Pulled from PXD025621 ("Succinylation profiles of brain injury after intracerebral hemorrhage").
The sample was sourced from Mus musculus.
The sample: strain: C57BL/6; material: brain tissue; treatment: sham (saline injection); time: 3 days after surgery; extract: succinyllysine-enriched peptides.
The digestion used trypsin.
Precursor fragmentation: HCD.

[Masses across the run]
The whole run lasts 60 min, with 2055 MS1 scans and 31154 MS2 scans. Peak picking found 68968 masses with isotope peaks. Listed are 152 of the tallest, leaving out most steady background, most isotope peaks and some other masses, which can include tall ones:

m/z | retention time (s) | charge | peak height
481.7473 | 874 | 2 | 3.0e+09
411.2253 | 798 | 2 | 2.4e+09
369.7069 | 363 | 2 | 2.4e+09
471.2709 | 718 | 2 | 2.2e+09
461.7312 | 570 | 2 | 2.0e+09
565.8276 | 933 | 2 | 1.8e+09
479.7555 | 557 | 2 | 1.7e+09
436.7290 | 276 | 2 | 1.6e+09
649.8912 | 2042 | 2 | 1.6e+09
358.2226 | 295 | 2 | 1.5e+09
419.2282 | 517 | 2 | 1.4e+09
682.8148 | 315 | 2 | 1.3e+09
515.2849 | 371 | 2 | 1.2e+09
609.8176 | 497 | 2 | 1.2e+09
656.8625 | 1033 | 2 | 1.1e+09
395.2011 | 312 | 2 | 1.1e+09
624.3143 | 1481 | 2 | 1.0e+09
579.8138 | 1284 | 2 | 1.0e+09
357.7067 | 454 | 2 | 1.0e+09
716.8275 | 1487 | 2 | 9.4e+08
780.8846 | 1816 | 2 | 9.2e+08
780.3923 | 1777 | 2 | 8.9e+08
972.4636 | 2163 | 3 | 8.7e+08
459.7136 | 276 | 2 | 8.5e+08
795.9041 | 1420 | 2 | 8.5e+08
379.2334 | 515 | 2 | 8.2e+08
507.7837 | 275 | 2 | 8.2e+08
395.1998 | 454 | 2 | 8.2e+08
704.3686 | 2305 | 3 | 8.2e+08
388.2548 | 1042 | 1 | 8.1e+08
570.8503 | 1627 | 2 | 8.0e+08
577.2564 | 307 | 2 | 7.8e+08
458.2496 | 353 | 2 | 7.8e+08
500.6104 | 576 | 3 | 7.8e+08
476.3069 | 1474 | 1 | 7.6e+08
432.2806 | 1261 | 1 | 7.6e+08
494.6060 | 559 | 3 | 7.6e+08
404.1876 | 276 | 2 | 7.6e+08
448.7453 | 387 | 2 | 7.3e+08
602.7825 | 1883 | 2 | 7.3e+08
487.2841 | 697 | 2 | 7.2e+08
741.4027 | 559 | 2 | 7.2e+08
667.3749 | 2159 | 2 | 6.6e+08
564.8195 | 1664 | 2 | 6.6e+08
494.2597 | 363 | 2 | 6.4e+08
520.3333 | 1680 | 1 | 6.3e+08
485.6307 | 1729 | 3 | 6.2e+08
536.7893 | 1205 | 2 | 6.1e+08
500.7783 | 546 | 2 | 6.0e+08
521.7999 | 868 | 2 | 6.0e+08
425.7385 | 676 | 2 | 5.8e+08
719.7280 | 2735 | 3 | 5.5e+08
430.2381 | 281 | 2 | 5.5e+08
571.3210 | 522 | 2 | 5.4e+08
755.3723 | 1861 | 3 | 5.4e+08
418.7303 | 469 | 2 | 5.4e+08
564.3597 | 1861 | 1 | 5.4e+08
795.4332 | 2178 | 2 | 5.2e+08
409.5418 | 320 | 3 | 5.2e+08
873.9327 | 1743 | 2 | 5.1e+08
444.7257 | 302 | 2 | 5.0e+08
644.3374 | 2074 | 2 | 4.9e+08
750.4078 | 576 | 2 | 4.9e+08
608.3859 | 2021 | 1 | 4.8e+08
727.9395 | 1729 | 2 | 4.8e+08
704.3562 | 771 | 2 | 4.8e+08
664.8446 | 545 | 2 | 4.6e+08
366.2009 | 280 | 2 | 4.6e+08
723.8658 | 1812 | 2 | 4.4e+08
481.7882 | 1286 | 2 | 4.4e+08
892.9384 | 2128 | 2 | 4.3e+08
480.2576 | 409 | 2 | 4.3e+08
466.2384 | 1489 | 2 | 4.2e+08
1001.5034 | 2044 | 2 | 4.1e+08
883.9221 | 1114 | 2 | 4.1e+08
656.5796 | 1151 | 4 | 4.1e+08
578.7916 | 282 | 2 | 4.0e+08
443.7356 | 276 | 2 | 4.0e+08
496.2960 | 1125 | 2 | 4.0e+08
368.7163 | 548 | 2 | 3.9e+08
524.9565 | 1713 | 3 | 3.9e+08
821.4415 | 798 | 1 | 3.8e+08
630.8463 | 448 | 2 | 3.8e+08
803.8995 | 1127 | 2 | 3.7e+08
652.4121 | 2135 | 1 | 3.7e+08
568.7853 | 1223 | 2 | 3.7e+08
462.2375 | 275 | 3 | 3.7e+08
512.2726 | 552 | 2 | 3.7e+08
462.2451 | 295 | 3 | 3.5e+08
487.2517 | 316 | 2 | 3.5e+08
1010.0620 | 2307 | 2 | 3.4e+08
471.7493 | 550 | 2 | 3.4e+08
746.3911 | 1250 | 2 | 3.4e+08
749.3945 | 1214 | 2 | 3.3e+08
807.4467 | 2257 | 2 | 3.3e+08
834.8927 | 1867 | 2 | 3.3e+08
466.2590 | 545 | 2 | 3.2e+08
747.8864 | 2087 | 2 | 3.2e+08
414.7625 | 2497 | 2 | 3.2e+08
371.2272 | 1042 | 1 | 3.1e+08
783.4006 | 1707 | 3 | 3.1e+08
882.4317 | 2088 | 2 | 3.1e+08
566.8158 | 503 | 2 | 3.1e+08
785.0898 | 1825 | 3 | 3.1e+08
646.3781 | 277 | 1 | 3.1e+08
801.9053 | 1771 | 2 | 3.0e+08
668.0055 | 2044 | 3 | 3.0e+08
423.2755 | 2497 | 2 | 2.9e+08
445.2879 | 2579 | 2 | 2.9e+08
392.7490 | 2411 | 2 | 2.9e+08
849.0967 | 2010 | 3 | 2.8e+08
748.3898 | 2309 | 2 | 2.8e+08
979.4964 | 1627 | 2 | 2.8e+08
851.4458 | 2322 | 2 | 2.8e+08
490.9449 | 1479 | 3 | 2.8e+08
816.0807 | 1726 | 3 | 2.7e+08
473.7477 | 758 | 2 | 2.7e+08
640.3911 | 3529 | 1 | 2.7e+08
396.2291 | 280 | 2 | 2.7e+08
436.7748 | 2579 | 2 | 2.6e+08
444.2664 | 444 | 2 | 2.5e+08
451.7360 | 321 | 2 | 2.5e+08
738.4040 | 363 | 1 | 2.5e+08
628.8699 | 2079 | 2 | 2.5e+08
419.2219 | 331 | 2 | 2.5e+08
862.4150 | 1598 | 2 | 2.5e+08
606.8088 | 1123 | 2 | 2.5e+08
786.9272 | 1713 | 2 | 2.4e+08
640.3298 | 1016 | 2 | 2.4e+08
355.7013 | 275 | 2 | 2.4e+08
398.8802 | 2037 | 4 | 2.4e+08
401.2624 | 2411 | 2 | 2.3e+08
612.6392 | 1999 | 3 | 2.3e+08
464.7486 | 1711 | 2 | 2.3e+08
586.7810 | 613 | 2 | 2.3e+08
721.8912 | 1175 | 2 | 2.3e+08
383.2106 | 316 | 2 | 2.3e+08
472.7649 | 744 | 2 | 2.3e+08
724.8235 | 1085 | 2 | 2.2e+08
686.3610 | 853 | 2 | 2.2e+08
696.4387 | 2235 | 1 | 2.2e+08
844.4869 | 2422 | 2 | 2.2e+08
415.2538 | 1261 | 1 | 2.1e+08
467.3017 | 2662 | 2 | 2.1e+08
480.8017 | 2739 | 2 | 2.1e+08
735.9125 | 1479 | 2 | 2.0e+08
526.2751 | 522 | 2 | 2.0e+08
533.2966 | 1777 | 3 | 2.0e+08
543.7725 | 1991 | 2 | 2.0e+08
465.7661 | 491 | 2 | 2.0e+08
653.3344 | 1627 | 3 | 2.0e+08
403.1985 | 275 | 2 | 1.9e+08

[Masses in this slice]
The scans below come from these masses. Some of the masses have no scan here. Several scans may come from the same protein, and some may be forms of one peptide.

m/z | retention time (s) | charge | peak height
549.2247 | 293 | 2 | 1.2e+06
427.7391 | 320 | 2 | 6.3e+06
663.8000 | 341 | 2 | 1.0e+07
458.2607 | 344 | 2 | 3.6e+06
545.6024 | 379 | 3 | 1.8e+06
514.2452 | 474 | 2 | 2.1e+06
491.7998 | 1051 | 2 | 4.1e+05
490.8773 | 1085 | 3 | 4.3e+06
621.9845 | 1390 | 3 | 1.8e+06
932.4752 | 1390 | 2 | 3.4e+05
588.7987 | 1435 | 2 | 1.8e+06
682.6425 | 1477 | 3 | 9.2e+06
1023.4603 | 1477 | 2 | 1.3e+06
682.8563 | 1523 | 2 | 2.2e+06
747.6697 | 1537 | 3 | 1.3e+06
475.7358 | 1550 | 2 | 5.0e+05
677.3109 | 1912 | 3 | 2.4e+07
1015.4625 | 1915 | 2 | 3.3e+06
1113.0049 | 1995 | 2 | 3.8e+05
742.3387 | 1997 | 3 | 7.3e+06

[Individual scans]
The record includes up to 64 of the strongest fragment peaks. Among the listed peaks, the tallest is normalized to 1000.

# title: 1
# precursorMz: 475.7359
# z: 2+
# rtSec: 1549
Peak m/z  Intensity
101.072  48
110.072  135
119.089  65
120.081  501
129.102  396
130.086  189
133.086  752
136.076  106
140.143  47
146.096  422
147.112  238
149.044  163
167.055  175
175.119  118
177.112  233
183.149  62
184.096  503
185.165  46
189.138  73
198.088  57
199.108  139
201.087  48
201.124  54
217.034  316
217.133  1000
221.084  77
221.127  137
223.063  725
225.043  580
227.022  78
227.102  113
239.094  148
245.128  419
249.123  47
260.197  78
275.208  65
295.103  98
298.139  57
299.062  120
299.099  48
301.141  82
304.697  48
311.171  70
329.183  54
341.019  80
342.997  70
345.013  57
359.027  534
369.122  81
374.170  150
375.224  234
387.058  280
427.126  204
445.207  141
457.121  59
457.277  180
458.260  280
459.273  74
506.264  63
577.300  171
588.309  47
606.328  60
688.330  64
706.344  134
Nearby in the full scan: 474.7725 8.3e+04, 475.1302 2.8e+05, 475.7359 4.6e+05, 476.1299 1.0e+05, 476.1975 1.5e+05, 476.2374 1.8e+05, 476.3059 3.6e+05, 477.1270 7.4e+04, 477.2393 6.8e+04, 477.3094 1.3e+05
Potential peptides: no reliable match

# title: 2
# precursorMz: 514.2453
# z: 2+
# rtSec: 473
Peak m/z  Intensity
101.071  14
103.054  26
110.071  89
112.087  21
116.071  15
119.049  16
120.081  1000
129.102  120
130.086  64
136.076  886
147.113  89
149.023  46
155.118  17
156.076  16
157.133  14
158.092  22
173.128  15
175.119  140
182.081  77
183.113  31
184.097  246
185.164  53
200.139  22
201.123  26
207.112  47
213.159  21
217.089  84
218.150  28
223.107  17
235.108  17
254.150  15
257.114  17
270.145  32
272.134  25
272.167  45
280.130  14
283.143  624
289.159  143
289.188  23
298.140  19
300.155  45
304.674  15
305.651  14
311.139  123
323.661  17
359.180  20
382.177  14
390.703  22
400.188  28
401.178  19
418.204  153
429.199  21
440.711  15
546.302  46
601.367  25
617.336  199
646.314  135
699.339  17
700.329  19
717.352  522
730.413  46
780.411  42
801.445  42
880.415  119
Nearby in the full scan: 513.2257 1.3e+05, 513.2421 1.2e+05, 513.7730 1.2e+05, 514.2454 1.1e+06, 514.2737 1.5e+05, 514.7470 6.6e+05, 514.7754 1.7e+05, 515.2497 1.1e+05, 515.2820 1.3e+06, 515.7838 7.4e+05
Potential peptides:
1. FYAK(succ)ENR: 0.99
Annotated peaks:
- 175.119: y1
- 289.159: y2
- 418.204: y3
- 646.314: y4
- 323.661: y4²⁺
- 717.352: y5
- 359.180: y5²⁺
- 880.415: y6
- 440.711: y6²⁺
- 311.139: b2
- 382.177: b3
- 305.651: b4²⁺
- 158.092: y1-NH3
- 272.134: y2-NH3
- 401.178: y3-NH3
- 699.339: y5-H2O
- 700.329: y5-NH3
- 283.143: a2
- 207.112: int. YA-CO
- 235.108: int. YA
- 300.155: int. AK(succ)
- 429.199: int. AK(succ)E
- 112.087: Imm-R-NH3
- 120.081: Imm-F
- 136.076: Imm-Y

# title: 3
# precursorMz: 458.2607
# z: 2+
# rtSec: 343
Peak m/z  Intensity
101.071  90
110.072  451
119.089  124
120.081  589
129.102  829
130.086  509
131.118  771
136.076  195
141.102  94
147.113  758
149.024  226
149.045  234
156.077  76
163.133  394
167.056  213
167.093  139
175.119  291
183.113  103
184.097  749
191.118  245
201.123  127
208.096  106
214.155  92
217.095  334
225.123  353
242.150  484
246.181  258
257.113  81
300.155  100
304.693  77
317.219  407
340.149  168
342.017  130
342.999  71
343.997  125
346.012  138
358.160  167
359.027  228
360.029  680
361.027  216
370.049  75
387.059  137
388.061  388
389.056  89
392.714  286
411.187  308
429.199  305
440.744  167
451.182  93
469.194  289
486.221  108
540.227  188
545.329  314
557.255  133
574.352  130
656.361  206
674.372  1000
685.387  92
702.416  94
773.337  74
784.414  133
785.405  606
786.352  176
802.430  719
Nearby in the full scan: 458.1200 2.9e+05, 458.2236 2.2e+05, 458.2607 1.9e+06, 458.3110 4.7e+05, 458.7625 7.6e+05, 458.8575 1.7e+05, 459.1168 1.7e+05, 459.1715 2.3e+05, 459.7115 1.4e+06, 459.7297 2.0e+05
Potential peptides:
1. IQEK(succ)AVK: 0.98
Annotated peaks:
- 147.113: y1
- 246.181: y2
- 317.219: y3
- 545.329: y4
- 674.372: y5
- 802.430: y6
- 242.150: b2
- 300.155: b4²⁺
- 129.102: y1-H2O
- 130.086: y1-NH3
- 656.361: y5-H2O
- 784.414: y6-H2O
- 785.405: y6-NH3
- 392.714: y6-H2O²⁺
- 225.123: b2-NH3
- 214.155: a2
- 411.187: int. EK(succ)A-H2O
- 429.199: int. EK(succ)A
- 486.221: int. QEK(succ)
- 557.255: int. QEK(succ)A
- 101.071: Imm-Q

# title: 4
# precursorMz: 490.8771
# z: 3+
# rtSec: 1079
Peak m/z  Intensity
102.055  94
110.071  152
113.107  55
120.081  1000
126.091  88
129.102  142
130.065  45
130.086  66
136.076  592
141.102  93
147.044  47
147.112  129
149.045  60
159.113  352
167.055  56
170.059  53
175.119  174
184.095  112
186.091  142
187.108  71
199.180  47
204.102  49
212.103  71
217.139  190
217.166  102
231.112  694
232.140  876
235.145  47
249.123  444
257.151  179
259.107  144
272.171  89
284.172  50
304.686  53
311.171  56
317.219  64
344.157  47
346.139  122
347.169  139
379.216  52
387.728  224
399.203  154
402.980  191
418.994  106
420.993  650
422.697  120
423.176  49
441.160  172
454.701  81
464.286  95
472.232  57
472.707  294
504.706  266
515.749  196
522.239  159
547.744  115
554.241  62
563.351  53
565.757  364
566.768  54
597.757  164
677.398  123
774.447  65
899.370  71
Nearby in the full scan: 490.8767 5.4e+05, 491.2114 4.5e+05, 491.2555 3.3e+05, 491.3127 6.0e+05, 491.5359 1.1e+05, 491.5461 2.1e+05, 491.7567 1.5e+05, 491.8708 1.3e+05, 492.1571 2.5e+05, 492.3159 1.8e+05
Potential peptides: not identified

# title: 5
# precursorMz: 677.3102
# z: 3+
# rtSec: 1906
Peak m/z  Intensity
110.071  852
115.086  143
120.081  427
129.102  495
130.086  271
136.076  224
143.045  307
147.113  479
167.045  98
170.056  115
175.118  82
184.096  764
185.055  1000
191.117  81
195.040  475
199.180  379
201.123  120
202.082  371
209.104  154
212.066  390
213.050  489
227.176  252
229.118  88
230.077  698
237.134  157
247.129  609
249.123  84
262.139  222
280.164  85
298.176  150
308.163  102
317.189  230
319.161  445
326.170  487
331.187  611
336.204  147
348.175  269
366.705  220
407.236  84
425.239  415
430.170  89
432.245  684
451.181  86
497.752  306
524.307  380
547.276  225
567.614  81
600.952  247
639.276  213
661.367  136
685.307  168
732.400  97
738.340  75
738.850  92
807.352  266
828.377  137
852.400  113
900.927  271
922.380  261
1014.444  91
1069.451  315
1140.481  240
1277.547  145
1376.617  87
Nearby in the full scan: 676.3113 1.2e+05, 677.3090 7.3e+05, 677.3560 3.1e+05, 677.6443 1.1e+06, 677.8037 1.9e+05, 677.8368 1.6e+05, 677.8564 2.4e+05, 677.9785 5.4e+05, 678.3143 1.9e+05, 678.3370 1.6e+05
Potential peptides:
1. DNPK(succ)VVHAFDMEDLGDK: 0.99
Annotated peaks:
- 147.113: y1
- 262.139: y2
- 319.161: y3
- 432.245: y4
- 547.276: y5
- 807.352: y7
- 922.380: y8
- 1069.451: y9
- 1140.481: y10
- 1277.547: y11
- 639.276: y11²⁺
- 1376.617: y12
- 738.340: y13²⁺
- 852.400: y14²⁺
- 900.927: y15²⁺
- 600.952: y15³⁺
- 230.077: b2
- 129.102: y1-H2O
- 130.086: y1-NH3
- 212.066: b2-H2O
- 213.050: b2-NH3
- 202.082: a2
- 201.123: int. DL-CO
- 209.104: int. HA
- 229.118: int. DL
- 237.134: int. VH
- 298.176: int. PK(succ)-CO
- 326.170: int. PK(succ)
- 336.204: int. VVH
- 425.239: int. PK(succ)V
- 524.307: int. PK(succ)VV
- 661.367: int. PK(succ)VVH
- 732.400: int. PK(succ)VVHA
- 110.071: Imm-H
- 120.081: Imm-F

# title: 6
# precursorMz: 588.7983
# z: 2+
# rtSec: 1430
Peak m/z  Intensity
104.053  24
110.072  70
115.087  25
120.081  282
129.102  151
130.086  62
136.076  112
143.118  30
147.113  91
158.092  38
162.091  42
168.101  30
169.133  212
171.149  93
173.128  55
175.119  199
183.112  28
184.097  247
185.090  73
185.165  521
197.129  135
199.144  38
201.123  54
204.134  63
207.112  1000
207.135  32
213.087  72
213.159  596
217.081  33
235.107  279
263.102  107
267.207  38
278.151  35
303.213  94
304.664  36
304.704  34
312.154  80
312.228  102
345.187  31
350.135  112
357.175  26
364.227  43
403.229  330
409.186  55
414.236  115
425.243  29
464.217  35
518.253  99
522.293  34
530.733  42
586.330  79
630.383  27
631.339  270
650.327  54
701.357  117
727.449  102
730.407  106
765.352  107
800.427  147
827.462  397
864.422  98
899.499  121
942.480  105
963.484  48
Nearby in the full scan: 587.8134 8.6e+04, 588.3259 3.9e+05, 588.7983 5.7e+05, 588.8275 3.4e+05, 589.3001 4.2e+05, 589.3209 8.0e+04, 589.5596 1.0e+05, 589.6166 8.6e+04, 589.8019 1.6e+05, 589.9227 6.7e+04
Potential peptides:
1. SFDPVLDK(succ)R: 0.99
Annotated peaks:
- 175.119: y1
- 403.229: y2
- 518.253: y3
- 631.339: y4
- 730.407: y5
- 827.462: y6
- 414.236: y6²⁺
- 942.480: y7
- 235.107: b2
- 350.135: b3
- 158.092: y1-NH3
- 207.112: a2
- 169.133: int. PV-CO
- 185.090: int. DP-CO
- 197.129: int. PV
- 213.087: int. DP
- 263.102: int. FD
- 312.154: int. DPV
- 120.081: Imm-F
Another precursor seems to contribute: VLVVDQLSM(ox)R/2 at m/z 588.33, with b2 213.159, b3 312.228, y3 409.186, y5 650.327, y6 765.352, y7 864.422

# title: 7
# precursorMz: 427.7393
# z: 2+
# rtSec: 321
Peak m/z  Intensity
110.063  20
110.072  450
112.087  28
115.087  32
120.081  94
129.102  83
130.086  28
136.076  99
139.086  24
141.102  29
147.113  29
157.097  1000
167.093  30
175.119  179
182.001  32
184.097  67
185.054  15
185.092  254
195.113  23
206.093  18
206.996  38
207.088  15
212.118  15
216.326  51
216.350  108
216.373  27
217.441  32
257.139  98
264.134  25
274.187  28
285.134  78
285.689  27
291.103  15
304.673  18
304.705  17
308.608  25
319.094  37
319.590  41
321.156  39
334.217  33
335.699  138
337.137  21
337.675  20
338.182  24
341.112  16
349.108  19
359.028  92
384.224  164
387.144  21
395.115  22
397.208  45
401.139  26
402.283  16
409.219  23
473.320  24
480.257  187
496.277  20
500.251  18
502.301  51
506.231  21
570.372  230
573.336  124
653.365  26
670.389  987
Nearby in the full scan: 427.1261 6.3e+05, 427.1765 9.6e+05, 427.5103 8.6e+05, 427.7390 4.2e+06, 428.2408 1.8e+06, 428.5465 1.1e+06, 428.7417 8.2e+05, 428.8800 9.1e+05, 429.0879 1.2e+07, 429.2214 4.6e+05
Potential peptides:
1. SPPAK(succ)VR: 0.95
Annotated peaks:
- 175.119: y1
- 274.187: y2
- 502.301: y3
- 573.336: y4
- 670.389: y5
- 335.699: y5²⁺
- 384.224: y6²⁺
- 185.092: b2
- 653.365: y5-NH3
- 264.134: b3-H2O
- 157.097: a2
- 195.113: int. PP
- 397.208: int. PAK(succ)
- 496.277: int. PAK(succ)V
- 112.087: Imm-R-NH3

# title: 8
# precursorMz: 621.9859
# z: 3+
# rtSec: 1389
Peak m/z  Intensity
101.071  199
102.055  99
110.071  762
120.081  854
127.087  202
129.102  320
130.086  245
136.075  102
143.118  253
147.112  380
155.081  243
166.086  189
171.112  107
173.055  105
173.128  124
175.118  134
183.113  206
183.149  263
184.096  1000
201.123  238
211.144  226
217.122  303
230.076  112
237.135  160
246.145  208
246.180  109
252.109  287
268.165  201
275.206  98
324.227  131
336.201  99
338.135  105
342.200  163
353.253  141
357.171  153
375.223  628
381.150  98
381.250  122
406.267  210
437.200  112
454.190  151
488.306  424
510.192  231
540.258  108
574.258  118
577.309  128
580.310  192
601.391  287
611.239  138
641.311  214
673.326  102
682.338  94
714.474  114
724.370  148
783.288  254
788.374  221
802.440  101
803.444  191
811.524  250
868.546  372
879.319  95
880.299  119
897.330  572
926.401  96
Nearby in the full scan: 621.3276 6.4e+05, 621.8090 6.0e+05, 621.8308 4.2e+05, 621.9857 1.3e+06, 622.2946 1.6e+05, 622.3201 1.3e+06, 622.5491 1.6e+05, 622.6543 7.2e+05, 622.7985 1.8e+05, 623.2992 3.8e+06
Potential peptides:
1. HNEETGDNVGPLIIK(succ)K: 0.99
Annotated peaks:
- 147.112: y1
- 375.223: y2
- 488.306: y3
- 601.391: y4
- 714.474: y5
- 811.524: y6
- 406.267: y6²⁺
- 868.546: y7
- 252.109: b2
- 381.150: b3
- 510.192: b4
- 611.239: b5
- 783.288: b7
- 897.330: b8
- 129.102: y1-H2O
- 130.086: y1-NH3
- 879.319: b8-H2O
- 880.299: b8-NH3
- 268.165: int. GPL
- 324.227: int. PLI
- 381.250: int. GPLI
- 102.055: Imm-E
- 110.071: Imm-H

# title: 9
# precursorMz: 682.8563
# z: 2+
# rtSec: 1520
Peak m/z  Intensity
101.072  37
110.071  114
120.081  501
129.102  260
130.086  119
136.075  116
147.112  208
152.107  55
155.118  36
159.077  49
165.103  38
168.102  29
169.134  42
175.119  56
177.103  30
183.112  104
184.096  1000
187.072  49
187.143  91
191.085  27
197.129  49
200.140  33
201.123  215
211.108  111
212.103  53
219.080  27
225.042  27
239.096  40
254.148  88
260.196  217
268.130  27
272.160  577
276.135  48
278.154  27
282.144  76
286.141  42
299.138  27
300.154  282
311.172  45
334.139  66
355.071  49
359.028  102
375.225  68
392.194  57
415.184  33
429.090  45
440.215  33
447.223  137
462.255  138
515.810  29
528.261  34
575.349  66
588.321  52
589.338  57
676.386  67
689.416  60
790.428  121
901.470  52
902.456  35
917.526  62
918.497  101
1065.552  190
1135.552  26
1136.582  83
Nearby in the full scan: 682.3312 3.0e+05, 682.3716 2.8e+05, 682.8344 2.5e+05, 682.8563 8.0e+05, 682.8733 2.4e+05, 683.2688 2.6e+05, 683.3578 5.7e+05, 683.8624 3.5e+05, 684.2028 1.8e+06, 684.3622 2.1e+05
Potential peptides:
1. K(succ)AFQNTLSDLK: 0.99
Annotated peaks:
- 147.112: y1
- 260.196: y2
- 375.225: y3
- 462.255: y4
- 676.386: y6
- 790.428: y7
- 1065.552: y9
- 1136.582: y10
- 300.154: b2
- 447.223: b3
- 129.102: y1-H2O
- 130.086: y1-NH3
- 282.144: b2-H2O
- 201.123: a1
- 272.160: a2
- 276.135: int. FQ
- 101.072: Imm-Q
- 120.081: Imm-F

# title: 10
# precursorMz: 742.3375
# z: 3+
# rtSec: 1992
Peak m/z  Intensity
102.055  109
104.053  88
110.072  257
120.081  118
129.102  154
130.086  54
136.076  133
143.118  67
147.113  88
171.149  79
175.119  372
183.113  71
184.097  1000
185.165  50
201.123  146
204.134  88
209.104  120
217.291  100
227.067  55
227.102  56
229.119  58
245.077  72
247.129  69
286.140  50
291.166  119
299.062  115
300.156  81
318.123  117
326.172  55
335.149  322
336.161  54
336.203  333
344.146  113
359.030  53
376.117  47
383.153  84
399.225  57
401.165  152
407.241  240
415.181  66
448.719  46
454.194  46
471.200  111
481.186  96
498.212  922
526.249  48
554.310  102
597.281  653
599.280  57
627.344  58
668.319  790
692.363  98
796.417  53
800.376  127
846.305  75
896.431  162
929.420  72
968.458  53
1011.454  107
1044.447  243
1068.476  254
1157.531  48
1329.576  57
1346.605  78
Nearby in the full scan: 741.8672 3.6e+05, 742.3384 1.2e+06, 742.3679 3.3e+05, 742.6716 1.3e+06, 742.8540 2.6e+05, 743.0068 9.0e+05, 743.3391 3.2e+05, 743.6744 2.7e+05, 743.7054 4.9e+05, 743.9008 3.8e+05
Potential peptides:
1. VVHAFDMEDLGDK(succ)AVYC(cam)R: 0.99
Annotated peaks:
- 175.119: y1
- 335.149: y2
- 498.212: y3
- 597.281: y4
- 668.319: y5
- 896.431: y6
- 448.719: y6²⁺
- 1011.454: y7
- 1068.476: y8
- 336.203: b3
- 407.241: b4
- 554.310: b5
- 800.376: b7
- 929.420: b8
- 1044.447: b9
- 1157.531: b10
- 1329.576: b12
- 318.123: y2-NH3
- 481.186: y3-NH3
- 171.149: a2
- 201.123: int. DL-CO
- 209.104: int. HA
- 227.067: int. ED-H2O
- 229.119: int. DL
- 245.077: int. ED
- 286.140: int. DLG
- 300.156: int. K(succ)A
- 344.146: int. DK(succ)
- 376.117: int. DME
- 399.225: int. K(succ)AV
- 401.165: int. GDK(succ)
- 415.181: int. DK(succ)A
- 471.200: int. HAFD
- 102.055: Imm-E
- 104.053: Imm-M
- 110.072: Imm-H
- 120.081: Imm-F
- 136.076: Imm-Y

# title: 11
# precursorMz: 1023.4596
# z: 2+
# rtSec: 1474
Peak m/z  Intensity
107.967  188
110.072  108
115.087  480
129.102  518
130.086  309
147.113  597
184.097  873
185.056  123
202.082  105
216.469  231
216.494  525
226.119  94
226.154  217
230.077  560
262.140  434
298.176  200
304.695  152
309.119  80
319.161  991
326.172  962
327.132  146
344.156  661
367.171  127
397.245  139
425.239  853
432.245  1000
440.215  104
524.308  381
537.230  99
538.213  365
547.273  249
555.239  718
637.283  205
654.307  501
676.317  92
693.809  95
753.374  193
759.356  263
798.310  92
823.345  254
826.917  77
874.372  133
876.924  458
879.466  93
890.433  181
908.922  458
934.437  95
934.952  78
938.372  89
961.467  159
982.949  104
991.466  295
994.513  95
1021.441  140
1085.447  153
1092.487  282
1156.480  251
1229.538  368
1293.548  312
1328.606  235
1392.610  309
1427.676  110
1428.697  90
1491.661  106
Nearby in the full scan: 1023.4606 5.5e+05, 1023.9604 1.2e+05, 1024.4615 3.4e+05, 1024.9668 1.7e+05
Against scan 5, this peptide measures about 16.00 Da heavier. The peaks in common include scan 5's b2, y1, y2, y3, y4 and y5. Shifted by that mass: that scan's y7 to 823.345, y8 to 938.372, y9 to 1085.447, y10 to 1156.480, y11 to 1293.548.
Potential peptides:
1. DNPK(succ)VVHAFDM(ox)EDLGDK: 0.99
Annotated peaks:
- 147.113: y1
- 262.140: y2
- 319.161: y3
- 432.245: y4
- 547.273: y5
- 676.317: y6
- 823.345: y7
- 938.372: y8
- 1085.447: y9
- 1156.480: y10
- 1293.548: y11
- 1392.610: y12
- 1491.661: y13
- 908.922: y15²⁺
- 230.077: b2
- 327.132: b3
- 555.239: b4
- 654.307: b5
- 753.374: b6
- 890.433: b7
- 961.467: b8
- 129.102: y1-H2O
- 130.086: y1-NH3
- 759.356: y7-CH4SO
- 874.372: y8-CH4SO
- 1021.441: y9-CH4SO
- 1092.487: y10-CH4SO
- 1229.538: y11-CH4SO
- 1328.606: y12-CH4SO
- 1427.676: y13-CH4SO
- 876.924: y15-CH4SO²⁺
- 309.119: b3-H2O
- 537.230: b4-H2O
- 538.213: b4-NH3
- 637.283: b5-NH3
- 202.082: a2
- 991.466: prec-CH4SO²⁺
- 298.176: int. PK(succ)-CO
- 326.172: int. PK(succ)
- 425.239: int. PK(succ)V
- 440.215: int. NPK(succ)
- 524.308: int. PK(succ)VV
- 110.072: Imm-H

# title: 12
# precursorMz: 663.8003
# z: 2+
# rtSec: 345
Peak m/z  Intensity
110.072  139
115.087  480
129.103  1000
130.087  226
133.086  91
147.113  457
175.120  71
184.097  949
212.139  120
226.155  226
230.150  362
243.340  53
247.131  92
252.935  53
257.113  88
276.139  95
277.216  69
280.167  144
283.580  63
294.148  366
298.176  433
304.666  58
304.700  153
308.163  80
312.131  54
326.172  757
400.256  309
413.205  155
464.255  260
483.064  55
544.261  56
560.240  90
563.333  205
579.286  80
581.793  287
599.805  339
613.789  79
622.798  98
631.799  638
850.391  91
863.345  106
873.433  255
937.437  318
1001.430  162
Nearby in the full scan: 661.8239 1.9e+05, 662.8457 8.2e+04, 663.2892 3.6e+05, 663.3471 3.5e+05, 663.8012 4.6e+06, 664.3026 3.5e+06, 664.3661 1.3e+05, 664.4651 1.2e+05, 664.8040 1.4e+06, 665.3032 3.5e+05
Potential peptides: no peptide assigned

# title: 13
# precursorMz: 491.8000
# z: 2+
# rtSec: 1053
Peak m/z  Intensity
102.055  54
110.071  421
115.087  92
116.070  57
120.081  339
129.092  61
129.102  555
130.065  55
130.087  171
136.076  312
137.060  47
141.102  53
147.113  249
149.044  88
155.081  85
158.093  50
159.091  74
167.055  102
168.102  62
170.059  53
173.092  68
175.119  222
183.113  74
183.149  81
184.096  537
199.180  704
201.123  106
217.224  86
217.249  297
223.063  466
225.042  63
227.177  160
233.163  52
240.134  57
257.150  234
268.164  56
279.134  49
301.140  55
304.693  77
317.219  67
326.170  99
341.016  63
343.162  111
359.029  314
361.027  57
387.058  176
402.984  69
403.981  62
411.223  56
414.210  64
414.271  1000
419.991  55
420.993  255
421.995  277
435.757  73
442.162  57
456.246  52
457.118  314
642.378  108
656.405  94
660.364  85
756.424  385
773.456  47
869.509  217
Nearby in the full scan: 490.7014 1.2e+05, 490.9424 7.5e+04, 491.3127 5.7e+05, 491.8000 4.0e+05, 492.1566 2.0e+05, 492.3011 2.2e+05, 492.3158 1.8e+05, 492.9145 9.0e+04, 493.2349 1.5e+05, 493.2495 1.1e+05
Potential peptides:
1. LLNK(succ)PGLK: 0.90
2. ILNK(succ)PGLK: 0.05
Leucine and isoleucine cannot be told apart here.
Annotated peaks, taking the likeliest candidate:
- 147.113: y1
- 317.219: y3
- 414.271: y4
- 642.378: y5
- 756.424: y6
- 869.509: y7
- 227.177: b2
- 129.102: y1-H2O
- 130.087: y1-NH3
- 199.180: a2
- 268.164: int. PGL
- 456.246: int. LNK(succ)

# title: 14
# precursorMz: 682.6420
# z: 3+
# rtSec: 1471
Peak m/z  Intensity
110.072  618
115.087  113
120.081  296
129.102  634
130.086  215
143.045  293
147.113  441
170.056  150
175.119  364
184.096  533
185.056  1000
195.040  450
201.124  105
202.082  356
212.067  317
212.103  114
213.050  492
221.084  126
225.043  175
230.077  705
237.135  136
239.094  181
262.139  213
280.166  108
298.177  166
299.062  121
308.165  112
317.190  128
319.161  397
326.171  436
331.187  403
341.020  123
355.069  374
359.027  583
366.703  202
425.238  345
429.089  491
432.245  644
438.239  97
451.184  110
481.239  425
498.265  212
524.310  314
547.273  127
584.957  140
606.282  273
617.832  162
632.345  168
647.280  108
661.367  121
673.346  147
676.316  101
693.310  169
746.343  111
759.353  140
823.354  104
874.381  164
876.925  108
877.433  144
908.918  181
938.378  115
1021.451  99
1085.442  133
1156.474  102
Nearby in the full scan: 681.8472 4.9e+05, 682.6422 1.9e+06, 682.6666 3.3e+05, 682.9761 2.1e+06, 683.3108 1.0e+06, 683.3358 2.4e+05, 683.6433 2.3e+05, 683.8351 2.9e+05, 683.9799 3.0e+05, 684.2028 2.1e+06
Same neutral mass as scan 11, in a different charge state and at about the same time. Recurring here: scan 11's y4, y5, y6, y7, y8, y9, y10 and y15²⁺.
Potential peptides:
1. DNPK(succ)VVHAFDM(ox)EDLGDK: 0.99
Annotated peaks:
- 147.113: y1
- 262.139: y2
- 319.161: y3
- 432.245: y4
- 547.273: y5
- 676.316: y6
- 823.354: y7
- 938.378: y8
- 1085.442: y9
- 1156.474: y10
- 647.280: y11²⁺
- 746.343: y13²⁺
- 908.918: y15²⁺
- 606.282: y15³⁺
- 230.077: b2
- 481.239: b8²⁺
- 129.102: y1-H2O
- 130.086: y1-NH3
- 759.353: y7-CH4SO
- 874.381: y8-CH4SO
- 1021.451: y9-CH4SO
- 876.925: y15-CH4SO²⁺
- 212.067: b2-H2O
- 213.050: b2-NH3
- 202.082: a2
- 425.238: int. PK(succ)V
- 524.310: int. PK(succ)VV
- 661.367: int. PK(succ)VVH
- 110.072: Imm-H
- 120.081: Imm-F
- 877.433: y15-CH4SO²⁺ iso1

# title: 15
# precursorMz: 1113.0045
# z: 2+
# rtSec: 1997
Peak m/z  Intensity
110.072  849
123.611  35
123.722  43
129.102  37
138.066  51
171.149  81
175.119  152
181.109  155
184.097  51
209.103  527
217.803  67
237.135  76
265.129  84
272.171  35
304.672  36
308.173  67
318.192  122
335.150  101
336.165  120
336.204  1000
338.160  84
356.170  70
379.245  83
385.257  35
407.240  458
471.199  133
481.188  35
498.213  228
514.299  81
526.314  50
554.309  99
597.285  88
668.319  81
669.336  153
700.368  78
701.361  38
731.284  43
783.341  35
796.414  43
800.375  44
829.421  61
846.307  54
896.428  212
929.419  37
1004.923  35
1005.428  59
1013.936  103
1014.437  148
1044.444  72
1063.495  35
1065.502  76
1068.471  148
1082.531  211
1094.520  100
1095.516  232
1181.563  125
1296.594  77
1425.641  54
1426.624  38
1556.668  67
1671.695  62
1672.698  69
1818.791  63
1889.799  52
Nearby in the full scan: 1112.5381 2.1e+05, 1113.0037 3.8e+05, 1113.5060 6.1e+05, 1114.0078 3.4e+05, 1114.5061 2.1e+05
The same neutral mass as scan 10, at another charge and at about the same time. Recurring here: scan 10's b9, y1, y2, y3, y4, y5, y6 and y8.
Potential peptides:
1. VVHAFDMEDLGDK(succ)AVYC(cam)R: 0.99
Annotated peaks:
- 175.119: y1
- 335.150: y2
- 498.213: y3
- 597.285: y4
- 668.319: y5
- 896.428: y6
- 1068.471: y8
- 1181.563: y9
- 1296.594: y10
- 1425.641: y11
- 1556.668: y12
- 1671.695: y13
- 1889.799: y15
- 1013.936: y16²⁺
- 336.204: b3
- 407.240: b4
- 554.309: b5
- 669.336: b6
- 800.375: b7
- 929.419: b8
- 1044.444: b9
- 481.188: y3-NH3
- 1004.923: y16-H2O²⁺
- 1005.428: y16-NH3²⁺
- 318.192: b3-H2O
- 171.149: a2
- 379.245: a4
- 526.314: a5
- 181.109: int. HA-CO
- 209.103: int. HA
- 237.135: int. VH
- 308.173: int. VHA
- 356.170: int. HAF
- 471.199: int. HAFD
- 110.072: Imm-H
- 1014.437: y16²⁺ iso1
- 1672.698: y13 iso1

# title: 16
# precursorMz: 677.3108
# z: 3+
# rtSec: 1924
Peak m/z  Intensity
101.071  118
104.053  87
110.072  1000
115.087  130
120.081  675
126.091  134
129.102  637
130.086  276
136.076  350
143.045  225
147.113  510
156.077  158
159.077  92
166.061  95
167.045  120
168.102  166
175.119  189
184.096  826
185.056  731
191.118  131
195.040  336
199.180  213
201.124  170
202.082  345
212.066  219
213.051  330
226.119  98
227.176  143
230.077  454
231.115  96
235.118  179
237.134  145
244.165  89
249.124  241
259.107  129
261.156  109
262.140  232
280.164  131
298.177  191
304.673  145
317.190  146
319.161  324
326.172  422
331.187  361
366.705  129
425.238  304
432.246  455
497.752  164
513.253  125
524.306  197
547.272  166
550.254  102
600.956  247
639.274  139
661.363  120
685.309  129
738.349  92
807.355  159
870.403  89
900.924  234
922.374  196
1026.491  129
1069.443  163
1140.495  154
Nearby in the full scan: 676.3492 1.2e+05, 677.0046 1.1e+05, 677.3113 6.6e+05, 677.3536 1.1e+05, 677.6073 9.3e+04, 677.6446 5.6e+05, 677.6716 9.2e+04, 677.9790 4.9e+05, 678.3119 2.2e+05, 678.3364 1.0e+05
The same precursor as scan 5 and at about the same time. Shared peaks include scan 5's y7, y8, y9, y10, y11²⁺, y13²⁺, y15²⁺ and y15³⁺.
Potential peptides:
1. DNPK(succ)VVHAFDMEDLGDK: 0.99
Annotated peaks:
- 147.113: y1
- 262.140: y2
- 319.161: y3
- 432.246: y4
- 547.272: y5
- 807.355: y7
- 922.374: y8
- 1069.443: y9
- 1140.495: y10
- 639.274: y11²⁺
- 738.349: y13²⁺
- 900.924: y15²⁺
- 600.956: y15³⁺
- 230.077: b2
- 129.102: y1-H2O
- 130.086: y1-NH3
- 212.066: b2-H2O
- 213.051: b2-NH3
- 202.082: a2
- 237.134: int. VH
- 298.177: int. PK(succ)-CO
- 326.172: int. PK(succ)
- 425.238: int. PK(succ)V
- 524.306: int. PK(succ)VV
- 661.363: int. PK(succ)VVH
- 104.053: Imm-M
- 110.072: Imm-H
- 120.081: Imm-F

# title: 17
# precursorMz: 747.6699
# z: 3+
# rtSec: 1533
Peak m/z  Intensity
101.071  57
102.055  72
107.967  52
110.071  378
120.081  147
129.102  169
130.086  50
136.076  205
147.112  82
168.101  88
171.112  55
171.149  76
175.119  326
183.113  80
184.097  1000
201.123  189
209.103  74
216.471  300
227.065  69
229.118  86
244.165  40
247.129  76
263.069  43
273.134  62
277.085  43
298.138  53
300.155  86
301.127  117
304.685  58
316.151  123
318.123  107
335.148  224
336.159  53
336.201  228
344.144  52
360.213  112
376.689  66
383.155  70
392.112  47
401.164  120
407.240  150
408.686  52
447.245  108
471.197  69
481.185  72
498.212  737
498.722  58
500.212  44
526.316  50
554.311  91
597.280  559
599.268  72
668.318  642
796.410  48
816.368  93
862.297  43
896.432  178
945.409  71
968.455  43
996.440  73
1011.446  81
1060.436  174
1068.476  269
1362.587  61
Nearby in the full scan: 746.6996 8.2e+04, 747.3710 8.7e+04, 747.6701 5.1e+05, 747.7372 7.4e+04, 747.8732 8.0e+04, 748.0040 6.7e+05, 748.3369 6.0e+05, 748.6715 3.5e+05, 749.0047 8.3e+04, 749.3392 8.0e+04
Relative to scan 15, the neutral mass is about 15.99 Da heavier. Shared peaks include scan 15's b5, y1, y2, y3, y4, y5, y6 and y8. Shifted by that mass: scan 15's b7 to 816.368, b8 to 945.409, b9 to 1060.436.
Potential peptides:
1. VVHAFDM(ox)EDLGDK(succ)AVYC(cam)R: 0.99
Annotated peaks:
- 175.119: y1
- 335.148: y2
- 498.212: y3
- 597.280: y4
- 668.318: y5
- 896.432: y6
- 1011.446: y7
- 1068.476: y8
- 336.201: b3
- 407.240: b4
- 554.311: b5
- 816.368: b7
- 408.686: b7²⁺
- 945.409: b8
- 1060.436: b9
- 318.123: y2-NH3
- 481.185: y3-NH3
- 996.440: b9-CH4SO
- 171.149: a2
- 526.316: a5
- 171.112: int. LG
- 201.123: int. DL-CO
- 209.103: int. HA
- 229.118: int. DL
- 263.069: int. DM(ox)
- 277.085: int. M(ox)E
- 300.155: int. K(succ)A
- 316.151: int. DK(succ)-CO
- 344.144: int. DK(succ)
- 392.112: int. DM(ox)E
- 401.164: int. GDK(succ)
- 471.197: int. HAFD
- 102.055: Imm-E
- 110.071: Imm-H
- 120.081: Imm-F
- 136.076: Imm-Y

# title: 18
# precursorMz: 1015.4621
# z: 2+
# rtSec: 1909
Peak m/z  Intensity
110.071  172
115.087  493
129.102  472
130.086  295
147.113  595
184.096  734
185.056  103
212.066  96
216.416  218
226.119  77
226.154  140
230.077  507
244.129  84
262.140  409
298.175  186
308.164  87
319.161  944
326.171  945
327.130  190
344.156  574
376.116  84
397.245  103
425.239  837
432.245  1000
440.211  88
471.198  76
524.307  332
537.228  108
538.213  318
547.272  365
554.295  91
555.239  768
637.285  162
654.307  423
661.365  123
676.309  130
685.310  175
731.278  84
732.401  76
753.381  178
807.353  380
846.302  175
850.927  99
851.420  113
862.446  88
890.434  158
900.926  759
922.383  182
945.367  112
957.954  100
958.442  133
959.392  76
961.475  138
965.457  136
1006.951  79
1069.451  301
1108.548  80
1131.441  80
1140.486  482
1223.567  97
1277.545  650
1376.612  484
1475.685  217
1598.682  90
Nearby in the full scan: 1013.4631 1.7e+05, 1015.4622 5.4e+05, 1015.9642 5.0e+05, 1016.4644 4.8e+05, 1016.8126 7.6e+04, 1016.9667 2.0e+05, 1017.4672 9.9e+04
The same neutral mass as scan 5, in a different charge state and at about the same time. Shared peaks include that scan's y5, y7, y8, y9, y10, y11, y12 and y15²⁺.
Potential peptides:
1. DNPK(succ)VVHAFDMEDLGDK: 0.99
Annotated peaks:
- 147.113: y1
- 262.140: y2
- 319.161: y3
- 432.245: y4
- 547.272: y5
- 676.309: y6
- 807.353: y7
- 922.383: y8
- 1069.451: y9
- 1140.486: y10
- 1277.545: y11
- 1376.612: y12
- 1475.685: y13
- 900.926: y15²⁺
- 957.954: y16²⁺
- 230.077: b2
- 327.130: b3
- 555.239: b4
- 654.307: b5
- 753.381: b6
- 890.434: b7
- 961.475: b8
- 1108.548: b9
- 1223.567: b10
- 1598.682: b13
- 129.102: y1-H2O
- 130.086: y1-NH3
- 244.129: y2-H2O
- 212.066: b2-H2O
- 537.228: b4-H2O
- 538.213: b4-NH3
- 637.285: b5-NH3
- 862.446: a7
- 1006.951: prec-NH3²⁺
- 298.175: int. PK(succ)-CO
- 326.171: int. PK(succ)
- 376.116: int. DME
- 425.239: int. PK(succ)V
- 440.211: int. NPK(succ)
- 471.198: int. HAFD
- 524.307: int. PK(succ)VV
- 661.365: int. PK(succ)VVH
- 732.401: int. PK(succ)VVHA
- 110.071: Imm-H

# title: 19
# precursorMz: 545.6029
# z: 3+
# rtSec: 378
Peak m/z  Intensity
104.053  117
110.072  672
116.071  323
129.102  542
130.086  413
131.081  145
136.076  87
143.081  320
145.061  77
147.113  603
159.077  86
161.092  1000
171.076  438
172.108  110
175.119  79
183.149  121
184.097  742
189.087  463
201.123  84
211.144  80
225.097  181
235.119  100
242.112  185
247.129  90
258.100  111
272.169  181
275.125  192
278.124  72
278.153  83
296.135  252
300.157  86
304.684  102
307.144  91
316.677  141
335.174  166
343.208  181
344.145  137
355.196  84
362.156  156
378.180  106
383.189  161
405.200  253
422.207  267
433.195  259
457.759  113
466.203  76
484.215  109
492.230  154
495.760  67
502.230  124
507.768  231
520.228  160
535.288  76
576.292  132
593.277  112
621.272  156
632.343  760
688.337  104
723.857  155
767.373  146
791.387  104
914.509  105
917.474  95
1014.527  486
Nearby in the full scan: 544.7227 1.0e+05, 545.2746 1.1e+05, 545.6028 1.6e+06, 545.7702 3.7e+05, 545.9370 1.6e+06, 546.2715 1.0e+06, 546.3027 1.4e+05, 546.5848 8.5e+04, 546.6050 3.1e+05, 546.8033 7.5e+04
Potential peptides:
1. TSASHHPGK(succ)PLSGMK: 0.99
Annotated peaks:
- 147.113: y1
- 278.153: y2
- 335.174: y3
- 422.207: y4
- 535.288: y5
- 632.343: y6
- 316.677: y6²⁺
- 917.474: y8
- 1014.527: y9
- 507.768: y9²⁺
- 576.292: y10²⁺
- 688.337: y12²⁺
- 723.857: y13²⁺
- 767.373: y14²⁺
- 189.087: b2
- 484.215: b5
- 621.272: b6
- 502.230: b9²⁺
- 129.102: y1-H2O
- 130.086: y1-NH3
- 171.076: b2-H2O
- 242.112: b3-H2O
- 466.203: b5-H2O
- 161.092: a2
- 593.277: a6
- 131.081: int. SA-CO
- 145.061: int. SG
- 159.077: int. SA
- 183.149: int. PL-CO
- 201.123: int. LS
- 211.144: int. PL
- 225.097: int. SH
- 235.119: int. HP
- 247.129: int. HH-CO
- 275.125: int. HH
- 278.124: int. ASH-H2O
- 296.135: int. ASH
- 344.145: int. SHH-H2O
- 355.196: int. PLSG
- 362.156: int. SHH
- 383.189: int. PGK(succ)
- 433.195: int. ASHH
- 104.053: Imm-M
- 110.072: Imm-H

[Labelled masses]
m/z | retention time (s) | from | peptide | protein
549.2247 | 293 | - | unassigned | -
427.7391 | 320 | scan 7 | SPPAK(succ)VR | Akr1b10
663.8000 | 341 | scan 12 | unassigned | -
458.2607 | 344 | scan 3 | IQEK(succ)AVK | Akr1b10
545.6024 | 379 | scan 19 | TSASHHPGK(succ)PLSGMK | Coq3
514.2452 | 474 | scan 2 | FYAK(succ)ENR | Cisd1
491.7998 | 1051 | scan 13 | LLNK(succ)PGLK | Akr1b10 (or a close relative)
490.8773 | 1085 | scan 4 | unassigned | -
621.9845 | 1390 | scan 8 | HNEETGDNVGPLIIK(succ)K | Cisd1
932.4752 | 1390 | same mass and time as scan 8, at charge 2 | HNEETGDNVGPLIIK(succ)K | Cisd1
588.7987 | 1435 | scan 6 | SFDPVLDK(succ)R | Coq3
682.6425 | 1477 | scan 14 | DNPK(succ)VVHAFDM(ox)EDLGDK | Cisd1
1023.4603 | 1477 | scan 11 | DNPK(succ)VVHAFDM(ox)EDLGDK | Cisd1
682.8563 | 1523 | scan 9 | K(succ)AFQNTLSDLK | Akr1b10
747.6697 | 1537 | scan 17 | VVHAFDM(ox)EDLGDK(succ)AVYC(cam)R | Cisd1
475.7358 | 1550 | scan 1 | unassigned | -
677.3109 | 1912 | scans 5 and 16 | DNPK(succ)VVHAFDMEDLGDK | Cisd1
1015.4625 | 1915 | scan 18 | DNPK(succ)VVHAFDMEDLGDK | Cisd1
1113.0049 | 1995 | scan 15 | VVHAFDMEDLGDK(succ)AVYC(cam)R | Cisd1
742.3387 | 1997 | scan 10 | VVHAFDMEDLGDK(succ)AVYC(cam)R | Cisd1

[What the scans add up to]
- Scans 2, 5, 8, 10, 11, 14, 15, 16, 17 and 18: 4 peptides of CDGSH iron-sulfur domain-containing protein 1 (Cisd1, Q91WS0). These scans cover residues 34-40, 52-73 and 90-105 of its 108 residues.
- Scans 3, 7, 9 and 13: 4 peptides of aldose reductase (Akr1b10, Q8BIV6). These scans cover residues 23-29, 63-69, 91-101 and 170-177 of its 316 residues. 1 of the peptides could also come from a close relative.
- Scans 6 and 19: 2 peptides of Ubiquinone biosynthesis O-methyltransferase, mitochondrial (Coq3, Q8BMS4). These scans cover residues 136-150 and 190-198 of its 370 residues.